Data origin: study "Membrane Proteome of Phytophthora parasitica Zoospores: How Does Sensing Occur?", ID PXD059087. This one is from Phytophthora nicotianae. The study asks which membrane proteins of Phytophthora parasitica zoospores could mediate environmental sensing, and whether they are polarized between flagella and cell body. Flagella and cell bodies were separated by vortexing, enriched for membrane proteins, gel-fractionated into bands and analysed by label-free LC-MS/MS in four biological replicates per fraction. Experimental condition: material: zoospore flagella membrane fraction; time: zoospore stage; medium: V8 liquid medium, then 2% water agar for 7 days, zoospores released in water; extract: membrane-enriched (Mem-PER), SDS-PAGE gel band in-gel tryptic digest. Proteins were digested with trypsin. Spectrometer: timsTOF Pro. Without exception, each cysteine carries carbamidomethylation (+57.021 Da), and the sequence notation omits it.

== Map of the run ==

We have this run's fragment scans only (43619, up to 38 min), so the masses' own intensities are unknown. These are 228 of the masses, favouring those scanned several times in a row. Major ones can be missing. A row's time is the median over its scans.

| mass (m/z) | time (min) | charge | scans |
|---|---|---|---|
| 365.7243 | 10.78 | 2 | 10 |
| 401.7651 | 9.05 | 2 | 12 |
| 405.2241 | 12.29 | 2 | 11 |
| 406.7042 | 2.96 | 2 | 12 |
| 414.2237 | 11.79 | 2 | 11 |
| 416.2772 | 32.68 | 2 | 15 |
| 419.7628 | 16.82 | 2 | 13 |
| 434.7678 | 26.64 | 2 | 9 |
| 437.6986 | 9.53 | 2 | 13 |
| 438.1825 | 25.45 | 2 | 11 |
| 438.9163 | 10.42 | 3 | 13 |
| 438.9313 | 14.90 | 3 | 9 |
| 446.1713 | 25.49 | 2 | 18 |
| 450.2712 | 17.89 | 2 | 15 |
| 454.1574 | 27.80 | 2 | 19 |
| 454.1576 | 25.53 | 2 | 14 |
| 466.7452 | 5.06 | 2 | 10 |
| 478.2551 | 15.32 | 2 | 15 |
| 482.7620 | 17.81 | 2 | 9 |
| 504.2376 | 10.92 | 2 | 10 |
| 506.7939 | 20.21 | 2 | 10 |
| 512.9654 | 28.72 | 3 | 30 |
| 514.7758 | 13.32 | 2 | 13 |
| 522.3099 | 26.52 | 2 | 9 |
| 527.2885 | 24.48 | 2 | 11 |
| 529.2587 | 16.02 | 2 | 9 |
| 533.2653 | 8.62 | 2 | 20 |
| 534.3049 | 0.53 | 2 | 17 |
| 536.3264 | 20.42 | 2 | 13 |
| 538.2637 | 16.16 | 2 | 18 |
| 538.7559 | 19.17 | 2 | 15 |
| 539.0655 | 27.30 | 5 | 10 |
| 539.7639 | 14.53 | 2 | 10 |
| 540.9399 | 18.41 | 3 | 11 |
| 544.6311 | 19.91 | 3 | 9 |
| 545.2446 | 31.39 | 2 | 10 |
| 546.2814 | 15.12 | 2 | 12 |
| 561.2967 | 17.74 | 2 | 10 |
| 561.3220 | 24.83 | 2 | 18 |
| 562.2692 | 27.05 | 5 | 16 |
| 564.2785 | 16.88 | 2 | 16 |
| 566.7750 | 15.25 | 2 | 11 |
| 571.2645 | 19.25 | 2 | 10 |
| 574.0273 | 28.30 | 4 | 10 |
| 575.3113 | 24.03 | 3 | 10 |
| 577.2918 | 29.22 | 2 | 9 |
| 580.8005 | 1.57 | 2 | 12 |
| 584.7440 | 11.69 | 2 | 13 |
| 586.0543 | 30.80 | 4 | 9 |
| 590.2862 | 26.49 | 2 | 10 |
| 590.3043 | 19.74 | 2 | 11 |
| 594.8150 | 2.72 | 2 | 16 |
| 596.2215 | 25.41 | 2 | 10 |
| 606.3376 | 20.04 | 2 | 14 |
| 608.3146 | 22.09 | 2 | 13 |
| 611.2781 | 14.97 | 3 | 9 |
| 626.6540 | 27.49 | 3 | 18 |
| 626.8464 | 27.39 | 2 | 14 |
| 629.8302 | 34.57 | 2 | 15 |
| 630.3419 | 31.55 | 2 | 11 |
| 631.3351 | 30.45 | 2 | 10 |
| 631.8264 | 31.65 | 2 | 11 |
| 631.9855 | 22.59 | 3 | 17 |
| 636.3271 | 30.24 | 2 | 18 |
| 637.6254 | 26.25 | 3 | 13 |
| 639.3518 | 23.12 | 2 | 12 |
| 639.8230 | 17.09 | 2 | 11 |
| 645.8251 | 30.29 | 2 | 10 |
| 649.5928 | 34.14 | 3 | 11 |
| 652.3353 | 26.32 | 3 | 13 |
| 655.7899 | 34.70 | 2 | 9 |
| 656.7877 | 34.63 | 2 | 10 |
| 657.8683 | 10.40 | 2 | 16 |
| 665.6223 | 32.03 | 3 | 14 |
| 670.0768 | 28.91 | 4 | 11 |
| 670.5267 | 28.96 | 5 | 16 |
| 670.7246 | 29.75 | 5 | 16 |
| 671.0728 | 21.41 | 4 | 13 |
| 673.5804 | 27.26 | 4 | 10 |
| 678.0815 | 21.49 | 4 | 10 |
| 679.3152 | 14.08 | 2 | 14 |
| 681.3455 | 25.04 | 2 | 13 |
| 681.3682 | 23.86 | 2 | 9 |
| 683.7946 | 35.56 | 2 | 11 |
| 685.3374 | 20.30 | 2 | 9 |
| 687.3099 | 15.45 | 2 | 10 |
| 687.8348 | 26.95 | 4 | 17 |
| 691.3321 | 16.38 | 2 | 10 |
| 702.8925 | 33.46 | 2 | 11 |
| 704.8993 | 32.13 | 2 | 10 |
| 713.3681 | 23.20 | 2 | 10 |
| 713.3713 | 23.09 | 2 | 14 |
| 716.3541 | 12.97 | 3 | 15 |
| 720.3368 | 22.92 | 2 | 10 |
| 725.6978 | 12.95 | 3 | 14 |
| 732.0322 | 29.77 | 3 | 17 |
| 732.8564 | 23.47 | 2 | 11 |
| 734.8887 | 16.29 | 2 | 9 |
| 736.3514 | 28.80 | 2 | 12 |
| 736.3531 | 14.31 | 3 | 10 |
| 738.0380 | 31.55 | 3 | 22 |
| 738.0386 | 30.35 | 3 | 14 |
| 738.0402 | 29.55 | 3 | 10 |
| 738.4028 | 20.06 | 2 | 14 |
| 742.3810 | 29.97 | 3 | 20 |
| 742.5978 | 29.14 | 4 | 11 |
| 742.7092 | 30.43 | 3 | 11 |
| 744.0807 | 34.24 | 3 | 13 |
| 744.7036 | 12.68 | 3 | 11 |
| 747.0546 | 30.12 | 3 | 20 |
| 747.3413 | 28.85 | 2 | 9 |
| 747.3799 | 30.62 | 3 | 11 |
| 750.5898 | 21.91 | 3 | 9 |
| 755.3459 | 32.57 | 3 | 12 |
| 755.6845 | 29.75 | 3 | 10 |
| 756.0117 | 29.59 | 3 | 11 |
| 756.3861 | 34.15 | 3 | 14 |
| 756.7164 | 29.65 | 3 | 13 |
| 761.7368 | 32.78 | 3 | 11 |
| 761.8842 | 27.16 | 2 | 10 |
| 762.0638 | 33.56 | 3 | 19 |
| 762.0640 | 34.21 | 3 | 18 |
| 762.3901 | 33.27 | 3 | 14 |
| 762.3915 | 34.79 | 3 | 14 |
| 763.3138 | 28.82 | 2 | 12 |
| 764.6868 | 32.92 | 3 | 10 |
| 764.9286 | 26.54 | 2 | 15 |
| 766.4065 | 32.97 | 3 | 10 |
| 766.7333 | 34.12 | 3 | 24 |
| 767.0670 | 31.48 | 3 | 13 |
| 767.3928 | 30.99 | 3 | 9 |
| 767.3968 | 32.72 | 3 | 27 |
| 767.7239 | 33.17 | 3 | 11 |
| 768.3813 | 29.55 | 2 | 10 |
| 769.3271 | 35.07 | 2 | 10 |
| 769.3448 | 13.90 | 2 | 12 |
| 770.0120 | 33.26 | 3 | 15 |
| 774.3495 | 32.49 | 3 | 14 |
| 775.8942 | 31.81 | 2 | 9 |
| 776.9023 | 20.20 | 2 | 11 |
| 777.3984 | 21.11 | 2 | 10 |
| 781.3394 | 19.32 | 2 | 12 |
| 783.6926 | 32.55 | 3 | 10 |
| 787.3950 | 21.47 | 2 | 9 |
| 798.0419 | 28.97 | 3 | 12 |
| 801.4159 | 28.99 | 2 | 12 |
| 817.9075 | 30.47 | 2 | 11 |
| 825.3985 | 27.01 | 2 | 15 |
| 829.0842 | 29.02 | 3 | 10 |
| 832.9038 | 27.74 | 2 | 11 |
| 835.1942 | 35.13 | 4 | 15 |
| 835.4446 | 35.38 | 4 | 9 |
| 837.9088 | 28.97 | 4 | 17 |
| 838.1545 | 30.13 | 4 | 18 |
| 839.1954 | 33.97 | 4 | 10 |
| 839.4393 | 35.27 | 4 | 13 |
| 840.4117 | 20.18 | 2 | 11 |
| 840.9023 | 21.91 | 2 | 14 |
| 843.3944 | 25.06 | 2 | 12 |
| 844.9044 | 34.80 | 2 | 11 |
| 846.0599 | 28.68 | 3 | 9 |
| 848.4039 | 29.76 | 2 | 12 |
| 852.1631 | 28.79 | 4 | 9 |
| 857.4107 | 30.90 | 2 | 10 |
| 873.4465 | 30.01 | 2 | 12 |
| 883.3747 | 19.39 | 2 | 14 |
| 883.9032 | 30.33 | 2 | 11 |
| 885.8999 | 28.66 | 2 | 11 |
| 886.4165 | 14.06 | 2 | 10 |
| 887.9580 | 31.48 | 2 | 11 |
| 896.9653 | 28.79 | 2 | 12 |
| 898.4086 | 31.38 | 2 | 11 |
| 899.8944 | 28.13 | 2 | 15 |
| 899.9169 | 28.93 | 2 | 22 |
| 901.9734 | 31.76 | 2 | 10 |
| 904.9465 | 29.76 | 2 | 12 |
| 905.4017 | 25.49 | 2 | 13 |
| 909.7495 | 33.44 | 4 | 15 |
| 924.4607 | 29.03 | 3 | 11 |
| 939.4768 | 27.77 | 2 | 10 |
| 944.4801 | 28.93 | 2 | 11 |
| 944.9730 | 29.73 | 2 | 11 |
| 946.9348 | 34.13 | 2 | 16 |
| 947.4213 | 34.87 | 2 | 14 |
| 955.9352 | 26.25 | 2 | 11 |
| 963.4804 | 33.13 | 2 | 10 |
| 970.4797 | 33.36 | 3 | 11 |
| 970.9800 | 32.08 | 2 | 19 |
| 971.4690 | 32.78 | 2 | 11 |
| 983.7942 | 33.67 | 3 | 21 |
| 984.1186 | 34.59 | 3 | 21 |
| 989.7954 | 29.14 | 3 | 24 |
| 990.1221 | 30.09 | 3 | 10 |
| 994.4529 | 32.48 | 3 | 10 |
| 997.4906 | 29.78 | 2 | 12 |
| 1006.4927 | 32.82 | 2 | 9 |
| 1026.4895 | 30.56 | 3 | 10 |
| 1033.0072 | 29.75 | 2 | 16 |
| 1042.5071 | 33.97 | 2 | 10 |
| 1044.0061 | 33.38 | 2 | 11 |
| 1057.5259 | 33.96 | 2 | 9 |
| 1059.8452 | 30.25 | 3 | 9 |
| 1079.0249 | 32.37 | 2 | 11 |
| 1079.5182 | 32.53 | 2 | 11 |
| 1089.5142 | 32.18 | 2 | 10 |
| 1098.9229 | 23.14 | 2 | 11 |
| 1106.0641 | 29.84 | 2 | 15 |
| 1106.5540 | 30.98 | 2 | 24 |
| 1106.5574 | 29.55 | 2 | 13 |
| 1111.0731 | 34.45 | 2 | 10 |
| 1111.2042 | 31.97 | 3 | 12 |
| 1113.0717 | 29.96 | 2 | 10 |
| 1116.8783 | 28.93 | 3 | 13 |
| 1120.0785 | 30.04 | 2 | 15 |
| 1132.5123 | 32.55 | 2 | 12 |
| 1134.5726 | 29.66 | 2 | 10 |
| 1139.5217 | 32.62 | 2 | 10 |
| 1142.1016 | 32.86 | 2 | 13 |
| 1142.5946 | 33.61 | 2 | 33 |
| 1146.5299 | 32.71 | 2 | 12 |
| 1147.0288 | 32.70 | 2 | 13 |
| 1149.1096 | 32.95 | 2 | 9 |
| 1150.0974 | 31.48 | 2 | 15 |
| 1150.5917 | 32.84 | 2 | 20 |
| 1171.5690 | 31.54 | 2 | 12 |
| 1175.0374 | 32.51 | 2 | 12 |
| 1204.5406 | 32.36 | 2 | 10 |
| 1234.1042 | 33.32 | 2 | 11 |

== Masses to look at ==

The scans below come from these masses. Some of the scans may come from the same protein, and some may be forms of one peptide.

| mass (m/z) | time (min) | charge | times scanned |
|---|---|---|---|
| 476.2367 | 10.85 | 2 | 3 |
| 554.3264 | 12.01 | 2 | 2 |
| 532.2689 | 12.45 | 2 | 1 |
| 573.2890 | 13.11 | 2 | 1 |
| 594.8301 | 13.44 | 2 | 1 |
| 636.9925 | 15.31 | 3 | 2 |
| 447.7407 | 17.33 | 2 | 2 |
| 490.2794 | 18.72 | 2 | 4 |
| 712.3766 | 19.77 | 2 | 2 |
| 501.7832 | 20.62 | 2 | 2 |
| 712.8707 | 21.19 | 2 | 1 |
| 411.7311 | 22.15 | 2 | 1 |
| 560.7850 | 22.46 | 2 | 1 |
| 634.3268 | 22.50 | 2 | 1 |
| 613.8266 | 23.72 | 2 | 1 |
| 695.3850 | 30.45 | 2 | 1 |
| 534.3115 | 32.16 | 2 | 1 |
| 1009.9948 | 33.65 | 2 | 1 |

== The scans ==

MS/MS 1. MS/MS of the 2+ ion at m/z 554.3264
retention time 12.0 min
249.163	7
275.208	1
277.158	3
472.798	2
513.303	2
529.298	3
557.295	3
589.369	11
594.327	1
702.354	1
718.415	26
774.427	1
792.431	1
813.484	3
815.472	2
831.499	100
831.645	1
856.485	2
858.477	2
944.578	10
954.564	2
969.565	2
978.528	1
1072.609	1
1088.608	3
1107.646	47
Sequence: YILESLGGKK 0.99
Source protein: Glutamate carboxypeptidase (L917_02125, W2LXD0)
Matched peaks:
275.21 → y2
589.37 → y6
718.42 → y7
831.50 → y8
944.58 → y9
472.80 → y9^2+
277.16 → b2
813.48 → y8-H2O
249.16 → a2
1107.65 → precursor
Probable co-eluting peptide: HLETLPTPAK, 2+, precursor 553.82. Ions: y5 513.30, b5 594.33, b7 792.43, y8 856.49, y9 969.57

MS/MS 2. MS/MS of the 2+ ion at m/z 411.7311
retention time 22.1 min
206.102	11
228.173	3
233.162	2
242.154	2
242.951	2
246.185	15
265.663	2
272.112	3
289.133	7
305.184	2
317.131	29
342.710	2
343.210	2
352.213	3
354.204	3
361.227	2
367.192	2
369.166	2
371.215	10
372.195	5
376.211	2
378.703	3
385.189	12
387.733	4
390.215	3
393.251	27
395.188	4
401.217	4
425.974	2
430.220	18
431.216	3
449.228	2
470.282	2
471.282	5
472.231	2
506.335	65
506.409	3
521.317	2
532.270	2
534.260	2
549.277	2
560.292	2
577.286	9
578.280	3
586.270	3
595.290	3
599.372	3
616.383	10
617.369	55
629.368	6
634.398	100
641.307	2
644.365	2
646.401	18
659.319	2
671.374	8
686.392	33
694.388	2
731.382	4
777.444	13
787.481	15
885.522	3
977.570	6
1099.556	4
Sequence: MANLFVK 0.65
Source protein: RNA-binding S4 domain-containing protein (L917_09670, W2L3A0), if the peptide is right
Matched peaks:
246.19 → y2
393.25 → y3
506.34 → y4
317.13 → b3
430.22 → b4
577.29 → b5
228.17 → y2-H2O
659.32 → b6-NH3
289.13 → a3

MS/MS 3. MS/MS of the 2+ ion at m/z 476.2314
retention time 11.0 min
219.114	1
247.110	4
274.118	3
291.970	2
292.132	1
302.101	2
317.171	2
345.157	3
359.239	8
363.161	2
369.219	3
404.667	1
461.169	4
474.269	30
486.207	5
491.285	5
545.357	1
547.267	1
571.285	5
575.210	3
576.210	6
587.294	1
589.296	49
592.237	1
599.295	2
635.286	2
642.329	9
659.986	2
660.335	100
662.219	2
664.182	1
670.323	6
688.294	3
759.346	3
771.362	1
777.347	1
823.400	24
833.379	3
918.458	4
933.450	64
Sequence: QYADDLAR 0.99
Source protein: MICOS complex subunit MIC60 (L917_04172, W2LN13)
Matched peaks:
359.24 → y3
474.27 → y4
589.30 → y5
660.34 → y6
823.40 → y7
292.13 → b2
777.35 → b7
571.29 → y5-H2O
642.33 → y6-H2O
274.12 → b2-H2O
345.16 → b3-H2O
461.17 → b4-NH3
575.21 → b5-H2O
688.29 → b6-H2O
302.10 → internal-ADD

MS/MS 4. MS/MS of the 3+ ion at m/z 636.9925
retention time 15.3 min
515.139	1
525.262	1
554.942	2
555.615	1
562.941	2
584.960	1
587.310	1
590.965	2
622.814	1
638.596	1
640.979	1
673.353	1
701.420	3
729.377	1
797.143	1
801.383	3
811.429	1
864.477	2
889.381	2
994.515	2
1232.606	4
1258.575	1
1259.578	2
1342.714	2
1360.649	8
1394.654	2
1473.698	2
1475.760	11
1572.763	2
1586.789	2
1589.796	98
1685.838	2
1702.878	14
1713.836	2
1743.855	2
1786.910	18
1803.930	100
Sequence: unknown

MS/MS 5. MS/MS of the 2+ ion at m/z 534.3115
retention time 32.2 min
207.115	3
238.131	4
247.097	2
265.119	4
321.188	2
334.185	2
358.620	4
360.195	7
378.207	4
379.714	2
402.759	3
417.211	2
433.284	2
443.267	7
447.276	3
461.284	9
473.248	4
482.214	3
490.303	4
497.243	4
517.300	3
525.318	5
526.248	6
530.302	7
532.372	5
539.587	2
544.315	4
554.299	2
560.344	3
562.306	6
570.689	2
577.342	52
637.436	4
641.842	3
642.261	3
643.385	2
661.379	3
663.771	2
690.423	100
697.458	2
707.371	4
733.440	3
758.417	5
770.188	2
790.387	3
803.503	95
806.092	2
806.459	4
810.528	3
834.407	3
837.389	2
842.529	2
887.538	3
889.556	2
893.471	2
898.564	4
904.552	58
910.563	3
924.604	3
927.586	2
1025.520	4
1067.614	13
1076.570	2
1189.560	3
Sequence: YTIISFVPK 0.99
Source protein: Phospholipid-transporting ATPase (L914_05883, W2NQL7)
Matched peaks:
490.30 → y4
577.34 → y5
690.42 → y6
803.50 → y7
904.55 → y8
265.12 → b2
378.21 → b3
887.54 → y8-NH3
360.20 → b3-H2O
707.37 → b6-H2O
1067.61 → precursor

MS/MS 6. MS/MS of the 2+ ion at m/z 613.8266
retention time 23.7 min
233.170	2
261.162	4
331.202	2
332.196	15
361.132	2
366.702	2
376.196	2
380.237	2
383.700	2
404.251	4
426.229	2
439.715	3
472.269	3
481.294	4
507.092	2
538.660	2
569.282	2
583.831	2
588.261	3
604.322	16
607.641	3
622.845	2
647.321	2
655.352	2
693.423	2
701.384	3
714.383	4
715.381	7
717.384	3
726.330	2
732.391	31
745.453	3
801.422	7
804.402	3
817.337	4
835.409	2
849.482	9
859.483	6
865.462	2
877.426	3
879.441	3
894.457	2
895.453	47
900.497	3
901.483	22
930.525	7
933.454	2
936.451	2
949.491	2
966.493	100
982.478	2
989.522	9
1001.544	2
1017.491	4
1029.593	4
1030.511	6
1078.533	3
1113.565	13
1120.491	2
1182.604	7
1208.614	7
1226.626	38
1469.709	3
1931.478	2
Sequence: LFAYQEAGSLK 0.99
Source protein: Extracellular matrix protein 3 (AM587_10011733, A0A0W8C794)
Matched peaks:
404.25 → y4
604.32 → y6
732.39 → y7
366.70 → y7^2+
895.45 → y8
966.49 → y9
1113.57 → y10
261.16 → b2
332.20 → b3
714.38 → y7-H2O
877.43 → y8-H2O
439.72 → y8-NH3^2+

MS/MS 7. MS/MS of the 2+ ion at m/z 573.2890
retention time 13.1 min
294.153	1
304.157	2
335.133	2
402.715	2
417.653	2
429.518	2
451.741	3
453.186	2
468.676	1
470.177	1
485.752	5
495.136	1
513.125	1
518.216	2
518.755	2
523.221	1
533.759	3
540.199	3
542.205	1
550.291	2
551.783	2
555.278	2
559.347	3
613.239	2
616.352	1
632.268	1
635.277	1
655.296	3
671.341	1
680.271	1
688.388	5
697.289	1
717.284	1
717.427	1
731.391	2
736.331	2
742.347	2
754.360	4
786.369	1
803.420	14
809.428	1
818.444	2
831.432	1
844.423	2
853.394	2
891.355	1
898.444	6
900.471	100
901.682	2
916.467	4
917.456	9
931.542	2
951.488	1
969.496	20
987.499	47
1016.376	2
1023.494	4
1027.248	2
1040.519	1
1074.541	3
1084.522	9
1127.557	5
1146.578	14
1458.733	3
Sequence: ASSPDEEALVK 0.99
Source protein: Phospholipid-transporting ATPase (L914_05883, W2NQL7)
Matched peaks:
559.35 → y5
688.39 → y6
803.42 → y7
900.47 → y8
987.50 → y9
1074.54 → y10
969.50 → y9-H2O
655.30 → internal-PDEEAL

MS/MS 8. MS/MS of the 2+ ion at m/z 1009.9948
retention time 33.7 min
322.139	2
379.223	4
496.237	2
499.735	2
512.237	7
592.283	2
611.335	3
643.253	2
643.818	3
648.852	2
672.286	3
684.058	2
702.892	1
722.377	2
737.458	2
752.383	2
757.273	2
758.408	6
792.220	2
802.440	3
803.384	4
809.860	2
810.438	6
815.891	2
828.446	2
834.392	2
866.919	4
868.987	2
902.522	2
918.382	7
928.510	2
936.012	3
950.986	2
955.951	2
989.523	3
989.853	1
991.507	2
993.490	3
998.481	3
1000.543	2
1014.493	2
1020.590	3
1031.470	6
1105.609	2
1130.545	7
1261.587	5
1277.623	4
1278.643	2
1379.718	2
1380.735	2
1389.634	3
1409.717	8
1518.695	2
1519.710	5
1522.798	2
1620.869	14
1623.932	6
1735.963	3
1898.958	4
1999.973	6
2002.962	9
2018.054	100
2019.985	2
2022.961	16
Sequence: LSSTLQQMVLDQYYSDK 0.90
Source protein: Glucosylceramidase (AM587_10008891, W2LSY8)
Matched peaks:
512.24 → y4
918.38 → y7
1031.47 → y8
1130.55 → y9
1261.59 → y10
1389.63 → y11
815.89 → y13^2+
758.41 → b7

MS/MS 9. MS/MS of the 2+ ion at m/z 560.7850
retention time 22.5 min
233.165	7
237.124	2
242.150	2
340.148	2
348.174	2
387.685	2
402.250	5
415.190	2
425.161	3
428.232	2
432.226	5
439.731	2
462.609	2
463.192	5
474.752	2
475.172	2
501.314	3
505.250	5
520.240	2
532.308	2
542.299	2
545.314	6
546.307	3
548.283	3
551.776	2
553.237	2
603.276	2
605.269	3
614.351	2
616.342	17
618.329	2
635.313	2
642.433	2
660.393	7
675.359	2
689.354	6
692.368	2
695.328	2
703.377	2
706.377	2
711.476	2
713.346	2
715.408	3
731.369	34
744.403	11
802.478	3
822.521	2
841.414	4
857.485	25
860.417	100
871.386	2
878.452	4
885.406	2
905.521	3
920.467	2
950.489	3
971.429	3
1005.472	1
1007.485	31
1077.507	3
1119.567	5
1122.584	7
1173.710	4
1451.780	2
Sequence: IFEDALQER 0.99
Source protein: PH domain-containing protein (L914_00605, W2P6W0)
Matched peaks:
432.23 → y3
545.31 → y4
616.34 → y5
731.37 → y6
860.42 → y7
1007.49 → y8
689.35 → b6
415.19 → y3-NH3
713.35 → y6-H2O
233.17 → a2
551.78 → precursor-H2O^2+
242.15 → internal-LQ
Probable co-eluting peptide: TYLENVVAGR, 2+, precursor 561.30. Ions: y4 402.25, y5 501.31, y7 744.40, y8 857.49

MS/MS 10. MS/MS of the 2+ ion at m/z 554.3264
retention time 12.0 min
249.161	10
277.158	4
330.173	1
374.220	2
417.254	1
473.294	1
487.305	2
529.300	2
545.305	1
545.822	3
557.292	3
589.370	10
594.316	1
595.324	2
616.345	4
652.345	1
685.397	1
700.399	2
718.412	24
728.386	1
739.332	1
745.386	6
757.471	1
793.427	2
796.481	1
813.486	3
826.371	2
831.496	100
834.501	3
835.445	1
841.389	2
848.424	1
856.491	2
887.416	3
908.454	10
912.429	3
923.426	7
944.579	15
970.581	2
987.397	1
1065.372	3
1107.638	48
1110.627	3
Same precursor as scan 1 and at about the same time. The peaks in common include that scan's b2, y6, y7, y8 and y9.
Sequence: YILESLGGKK 0.90
Source protein: Glutamate carboxypeptidase (L917_02125, W2LXD0)
Matched peaks:
589.37 → y6
718.41 → y7
831.50 → y8
944.58 → y9
277.16 → b2
700.40 → y7-H2O
813.49 → y8-H2O
249.16 → a2
1107.64 → precursor

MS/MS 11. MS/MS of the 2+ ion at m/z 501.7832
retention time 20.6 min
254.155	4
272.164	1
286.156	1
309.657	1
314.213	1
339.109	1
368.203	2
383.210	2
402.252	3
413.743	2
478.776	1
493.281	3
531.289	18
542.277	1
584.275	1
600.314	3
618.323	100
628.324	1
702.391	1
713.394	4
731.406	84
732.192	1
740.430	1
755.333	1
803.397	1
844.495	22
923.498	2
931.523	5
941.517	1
Sequence: ASLLSEVQR 0.99
Source protein: MICOS complex subunit MIC60 (L917_04172, W2LN13)
Matched peaks:
402.25 → y3
531.29 → y4
618.32 → y5
731.41 → y6
844.50 → y7
931.52 → y8
272.16 → b3
286.16 → y2-NH3
600.31 → y5-H2O
713.39 → y6-H2O
413.74 → y7-H2O^2+
254.16 → b3-H2O

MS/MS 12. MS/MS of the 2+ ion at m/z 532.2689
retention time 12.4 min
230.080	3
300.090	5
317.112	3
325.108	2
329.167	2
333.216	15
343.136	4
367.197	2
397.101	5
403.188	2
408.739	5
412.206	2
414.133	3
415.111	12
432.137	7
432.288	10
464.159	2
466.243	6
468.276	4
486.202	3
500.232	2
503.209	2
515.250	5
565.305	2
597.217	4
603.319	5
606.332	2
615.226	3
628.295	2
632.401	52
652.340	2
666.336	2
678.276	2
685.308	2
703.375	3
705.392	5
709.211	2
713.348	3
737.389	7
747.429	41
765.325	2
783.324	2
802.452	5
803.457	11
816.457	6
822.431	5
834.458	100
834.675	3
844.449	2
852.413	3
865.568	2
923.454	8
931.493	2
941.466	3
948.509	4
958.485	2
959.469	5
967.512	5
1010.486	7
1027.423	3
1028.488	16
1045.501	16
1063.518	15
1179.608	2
Sequence: DNSDVTVSVK 0.99
Source protein: Glucosylceramidase (AM587_10008891, W2LSY8)
Matched peaks:
333.22 → y3
432.29 → y4
632.40 → y6
747.43 → y7
834.46 → y8
948.51 → y9
230.08 → b2
317.11 → b3
432.14 → b4
816.46 → y8-H2O
931.49 → y9-NH3
466.24 → y9-NH3^2+
300.09 → b3-NH3
414.13 → b4-H2O
415.11 → b4-NH3
615.23 → b6-NH3
403.19 → internal-SDVT

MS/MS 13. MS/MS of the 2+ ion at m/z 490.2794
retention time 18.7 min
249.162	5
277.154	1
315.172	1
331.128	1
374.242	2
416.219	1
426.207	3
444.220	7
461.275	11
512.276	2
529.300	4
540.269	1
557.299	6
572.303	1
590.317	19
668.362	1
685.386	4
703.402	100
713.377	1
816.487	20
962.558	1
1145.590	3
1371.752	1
Relative to scan 1, the neutral mass is about 128.09 Da lighter. Recurring here: scan 1's b2. Moved by the same mass: that scan's y6 to 461.28 (y5 here), y7 to 590.32 (y6 here), y8 to 703.40 (y7 here), y9 to 816.49 (y8 here).
Sequence: YILESLGGK 0.99
Source protein: Glutamate carboxypeptidase (L917_02125, W2LXD0)
Matched peaks:
374.24 → y4
461.28 → y5
590.32 → y6
703.40 → y7
816.49 → y8
277.15 → b2
572.30 → y6-H2O
685.39 → y7-H2O
249.16 → a2

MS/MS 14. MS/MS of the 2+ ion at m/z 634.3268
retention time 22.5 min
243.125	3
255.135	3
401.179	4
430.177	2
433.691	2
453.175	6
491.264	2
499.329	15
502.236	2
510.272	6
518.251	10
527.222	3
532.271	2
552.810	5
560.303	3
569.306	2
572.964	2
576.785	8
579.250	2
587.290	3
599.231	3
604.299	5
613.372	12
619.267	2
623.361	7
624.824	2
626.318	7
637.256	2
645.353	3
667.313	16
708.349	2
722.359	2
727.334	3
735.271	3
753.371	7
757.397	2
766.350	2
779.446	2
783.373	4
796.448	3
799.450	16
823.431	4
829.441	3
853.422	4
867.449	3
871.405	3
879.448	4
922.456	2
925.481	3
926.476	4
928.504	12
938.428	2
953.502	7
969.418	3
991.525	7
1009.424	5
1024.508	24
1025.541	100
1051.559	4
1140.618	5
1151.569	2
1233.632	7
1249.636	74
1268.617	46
Sequence: QNPEWNPAALK 0.99
Source protein: MICOS complex subunit MIC60 (L917_04172, W2LN13)
Matched peaks:
499.33 → y5
613.37 → y6
799.45 → y7
928.50 → y8
1025.54 → y9
430.18 → internal-EWN

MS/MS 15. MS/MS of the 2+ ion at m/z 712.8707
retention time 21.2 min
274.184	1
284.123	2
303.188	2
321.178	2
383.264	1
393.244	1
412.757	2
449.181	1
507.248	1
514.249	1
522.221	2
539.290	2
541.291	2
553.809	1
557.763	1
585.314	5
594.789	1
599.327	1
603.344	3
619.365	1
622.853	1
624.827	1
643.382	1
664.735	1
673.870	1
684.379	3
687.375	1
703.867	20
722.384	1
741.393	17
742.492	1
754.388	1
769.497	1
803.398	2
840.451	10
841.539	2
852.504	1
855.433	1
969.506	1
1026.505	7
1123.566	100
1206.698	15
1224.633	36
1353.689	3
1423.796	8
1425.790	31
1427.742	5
Sequence: SLTPGQ[Deamidated]VGVYTSSK 0.85
Source protein: Glucosylceramidase (AM587_10008891, W2LSY8)
Matched peaks:
321.18 → y3
969.51 → y9
1026.51 → y10
1123.57 → y11
1224.63 → y12
840.45 → b9
703.87 → precursor-H2O^2+
284.12 → internal-PGQ[Deamidated]

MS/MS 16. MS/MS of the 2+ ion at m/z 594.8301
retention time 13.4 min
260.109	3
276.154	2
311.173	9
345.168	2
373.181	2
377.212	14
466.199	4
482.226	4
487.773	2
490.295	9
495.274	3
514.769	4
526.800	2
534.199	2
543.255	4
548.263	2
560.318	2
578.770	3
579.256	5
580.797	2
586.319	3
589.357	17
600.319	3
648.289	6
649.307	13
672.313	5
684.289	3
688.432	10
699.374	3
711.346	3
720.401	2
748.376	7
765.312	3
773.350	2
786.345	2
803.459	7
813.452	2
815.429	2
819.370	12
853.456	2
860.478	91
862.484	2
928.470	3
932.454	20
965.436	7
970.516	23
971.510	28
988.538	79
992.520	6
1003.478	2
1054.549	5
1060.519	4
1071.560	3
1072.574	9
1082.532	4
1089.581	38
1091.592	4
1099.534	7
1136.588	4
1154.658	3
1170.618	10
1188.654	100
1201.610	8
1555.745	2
Sequence: VTQGDVVITEK 0.99
Source protein: Large ribosomal subunit protein bL21m (L917_14657, W2KL10)
Matched peaks:
276.15 → y2
377.21 → y3
490.30 → y4
589.36 → y5
688.43 → y6
803.46 → y7
860.48 → y8
988.54 → y9
1089.58 → y10
699.37 → b7
970.52 → y9-H2O
971.51 → y9-NH3
1071.56 → y10-H2O
1072.57 → y10-NH3
311.17 → b3-H2O
586.32 → precursor-NH3^2+
1188.65 → precursor

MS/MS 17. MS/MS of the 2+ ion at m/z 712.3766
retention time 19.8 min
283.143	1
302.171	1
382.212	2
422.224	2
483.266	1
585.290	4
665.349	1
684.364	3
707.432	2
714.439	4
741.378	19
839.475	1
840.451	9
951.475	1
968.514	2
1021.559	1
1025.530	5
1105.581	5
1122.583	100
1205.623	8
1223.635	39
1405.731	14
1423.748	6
Against scan 15, this peptide measures about 0.99 Da lighter. Shifted by that mass: scan 15's b9 to 839.48, y9 to 968.51, y10 to 1025.53, y11 to 1122.58, y12 to 1223.64.
Sequence: SLTPGQVGVYTSSK 0.99
Source protein: Glucosylceramidase (AM587_10008891, W2LSY8)
Matched peaks:
422.22 → y4
585.29 → y5
684.36 → y6
741.38 → y7
840.45 → y8
968.51 → y9
1025.53 → y10
1122.58 → y11
1223.64 → y12
302.17 → b3
839.48 → b9
951.48 → y9-NH3
1205.62 → y12-H2O
1423.75 → precursor
283.14 → internal-PGQ
382.21 → internal-PGQV

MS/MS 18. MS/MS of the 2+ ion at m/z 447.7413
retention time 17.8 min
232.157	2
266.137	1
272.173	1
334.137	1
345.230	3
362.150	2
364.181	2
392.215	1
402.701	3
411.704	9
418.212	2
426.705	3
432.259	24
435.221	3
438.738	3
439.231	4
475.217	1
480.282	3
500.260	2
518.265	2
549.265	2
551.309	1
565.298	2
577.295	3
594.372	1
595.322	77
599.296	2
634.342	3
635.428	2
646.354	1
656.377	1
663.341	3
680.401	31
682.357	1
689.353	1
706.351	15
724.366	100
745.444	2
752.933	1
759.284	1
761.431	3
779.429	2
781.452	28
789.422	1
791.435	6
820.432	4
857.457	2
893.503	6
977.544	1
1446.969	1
Sequence: GLEYSLGR 0.99
Source protein: Glucosylceramidase (AM587_10008891, W2LSY8)
Matched peaks:
345.23 → y3
432.26 → y4
595.32 → y5
724.37 → y6
663.34 → b6
706.35 → y6-H2O
820.43 → y7-NH3
438.74 → precursor-H2O^2+
439.23 → precursor-NH3^2+

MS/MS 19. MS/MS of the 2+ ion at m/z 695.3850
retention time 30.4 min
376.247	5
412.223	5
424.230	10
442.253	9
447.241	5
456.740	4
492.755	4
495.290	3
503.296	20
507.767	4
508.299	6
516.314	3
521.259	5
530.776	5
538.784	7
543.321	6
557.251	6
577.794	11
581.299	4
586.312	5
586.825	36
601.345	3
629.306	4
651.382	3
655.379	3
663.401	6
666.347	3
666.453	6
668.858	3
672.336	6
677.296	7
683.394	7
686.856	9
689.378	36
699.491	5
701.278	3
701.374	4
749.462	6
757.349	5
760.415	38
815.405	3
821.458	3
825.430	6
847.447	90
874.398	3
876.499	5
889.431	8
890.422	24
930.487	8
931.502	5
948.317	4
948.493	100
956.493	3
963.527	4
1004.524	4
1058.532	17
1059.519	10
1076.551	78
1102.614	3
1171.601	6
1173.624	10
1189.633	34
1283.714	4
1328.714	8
Sequence: SILQTSAWQSLR 0.99
Source protein: Glucosylceramidase (AM587_10008891, W2LSY8)
Matched peaks:
503.30 → y4
689.38 → y5
760.42 → y6
847.45 → y7
424.23 → y7^2+
948.49 → y8
1076.55 → y9
538.78 → y9^2+
1189.63 → y10
543.32 → b5
701.37 → b7
672.34 → y5-NH3
930.49 → y8-H2O
1058.53 → y9-H2O
1059.52 → y9-NH3
586.31 → y10-H2O^2+
686.86 → precursor-NH3^2+

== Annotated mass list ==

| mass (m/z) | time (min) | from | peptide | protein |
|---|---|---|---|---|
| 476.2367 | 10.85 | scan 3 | QYADDLAR | MICOS complex subunit MIC60 (W2LN13) |
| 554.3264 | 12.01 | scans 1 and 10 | YILESLGGKK | Glutamate carboxypeptidase (W2LXD0) |
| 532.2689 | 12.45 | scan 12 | DNSDVTVSVK | Glucosylceramidase (W2LSY8) |
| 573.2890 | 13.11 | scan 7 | ASSPDEEALVK | Phospholipid-transporting ATPase (W2NQL7) |
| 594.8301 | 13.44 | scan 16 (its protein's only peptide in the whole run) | VTQGDVVITEK | Large ribosomal subunit protein bL21m (W2KL10) (rests on one peptide) |
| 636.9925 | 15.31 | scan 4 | no label | - |
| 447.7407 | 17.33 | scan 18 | GLEYSLGR | Glucosylceramidase (W2LSY8) |
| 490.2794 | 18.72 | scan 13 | YILESLGGK | Glutamate carboxypeptidase (W2LXD0) |
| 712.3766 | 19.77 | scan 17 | SLTPGQVGVYTSSK | Glucosylceramidase (W2LSY8) |
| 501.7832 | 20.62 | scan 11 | ASLLSEVQR | MICOS complex subunit MIC60 (W2LN13) |
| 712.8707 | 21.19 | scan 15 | SLTPGQ[Deamidated]VGVYTSSK | Glucosylceramidase (W2LSY8) |
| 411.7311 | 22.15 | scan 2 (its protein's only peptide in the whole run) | MANLFVK (uncertain) | RNA-binding S4 domain-containing protein (W2L3A0), if the peptide is right (rests on one peptide) |
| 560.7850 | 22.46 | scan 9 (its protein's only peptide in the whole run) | IFEDALQER | PH domain-containing protein (W2P6W0) (rests on one peptide) |
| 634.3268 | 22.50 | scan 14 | QNPEWNPAALK | MICOS complex subunit MIC60 (W2LN13) |
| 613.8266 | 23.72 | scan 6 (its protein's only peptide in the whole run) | LFAYQEAGSLK | Extracellular matrix protein 3 (A0A0W8C794) (rests on one peptide) |
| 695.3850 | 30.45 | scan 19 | SILQTSAWQSLR | Glucosylceramidase (W2LSY8) |
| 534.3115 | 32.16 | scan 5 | YTIISFVPK | Phospholipid-transporting ATPase (W2NQL7) |
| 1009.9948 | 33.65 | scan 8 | LSSTLQQMVLDQYYSDK | Glucosylceramidase (W2LSY8) |

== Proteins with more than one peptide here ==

- Scans 1, 10 and 13: 2 peptides of Glutamate carboxypeptidase (L917_02125, W2LXD0). These scans cover residues 371-380 of its 817 residues.
- Scans 3, 11 and 14: 3 peptides of MICOS complex subunit MIC60 (L917_04172, W2LN13). These scans cover residues 89-99, 433-440 and 447-455 of its 694 residues.
- Scans 5 and 7: 2 peptides of Phospholipid-transporting ATPase (L914_05883, W2NQL7). These scans cover residues 38-46 and 525-535 of its 1218 residues.
- Scans 8, 12, 15, 17, 18 and 19: 5 peptides of Glucosylceramidase (AM587_10008891, W2LSY8). These scans cover residues 55-68, 119-143, 261-272 and 500-509 of its 540 residues.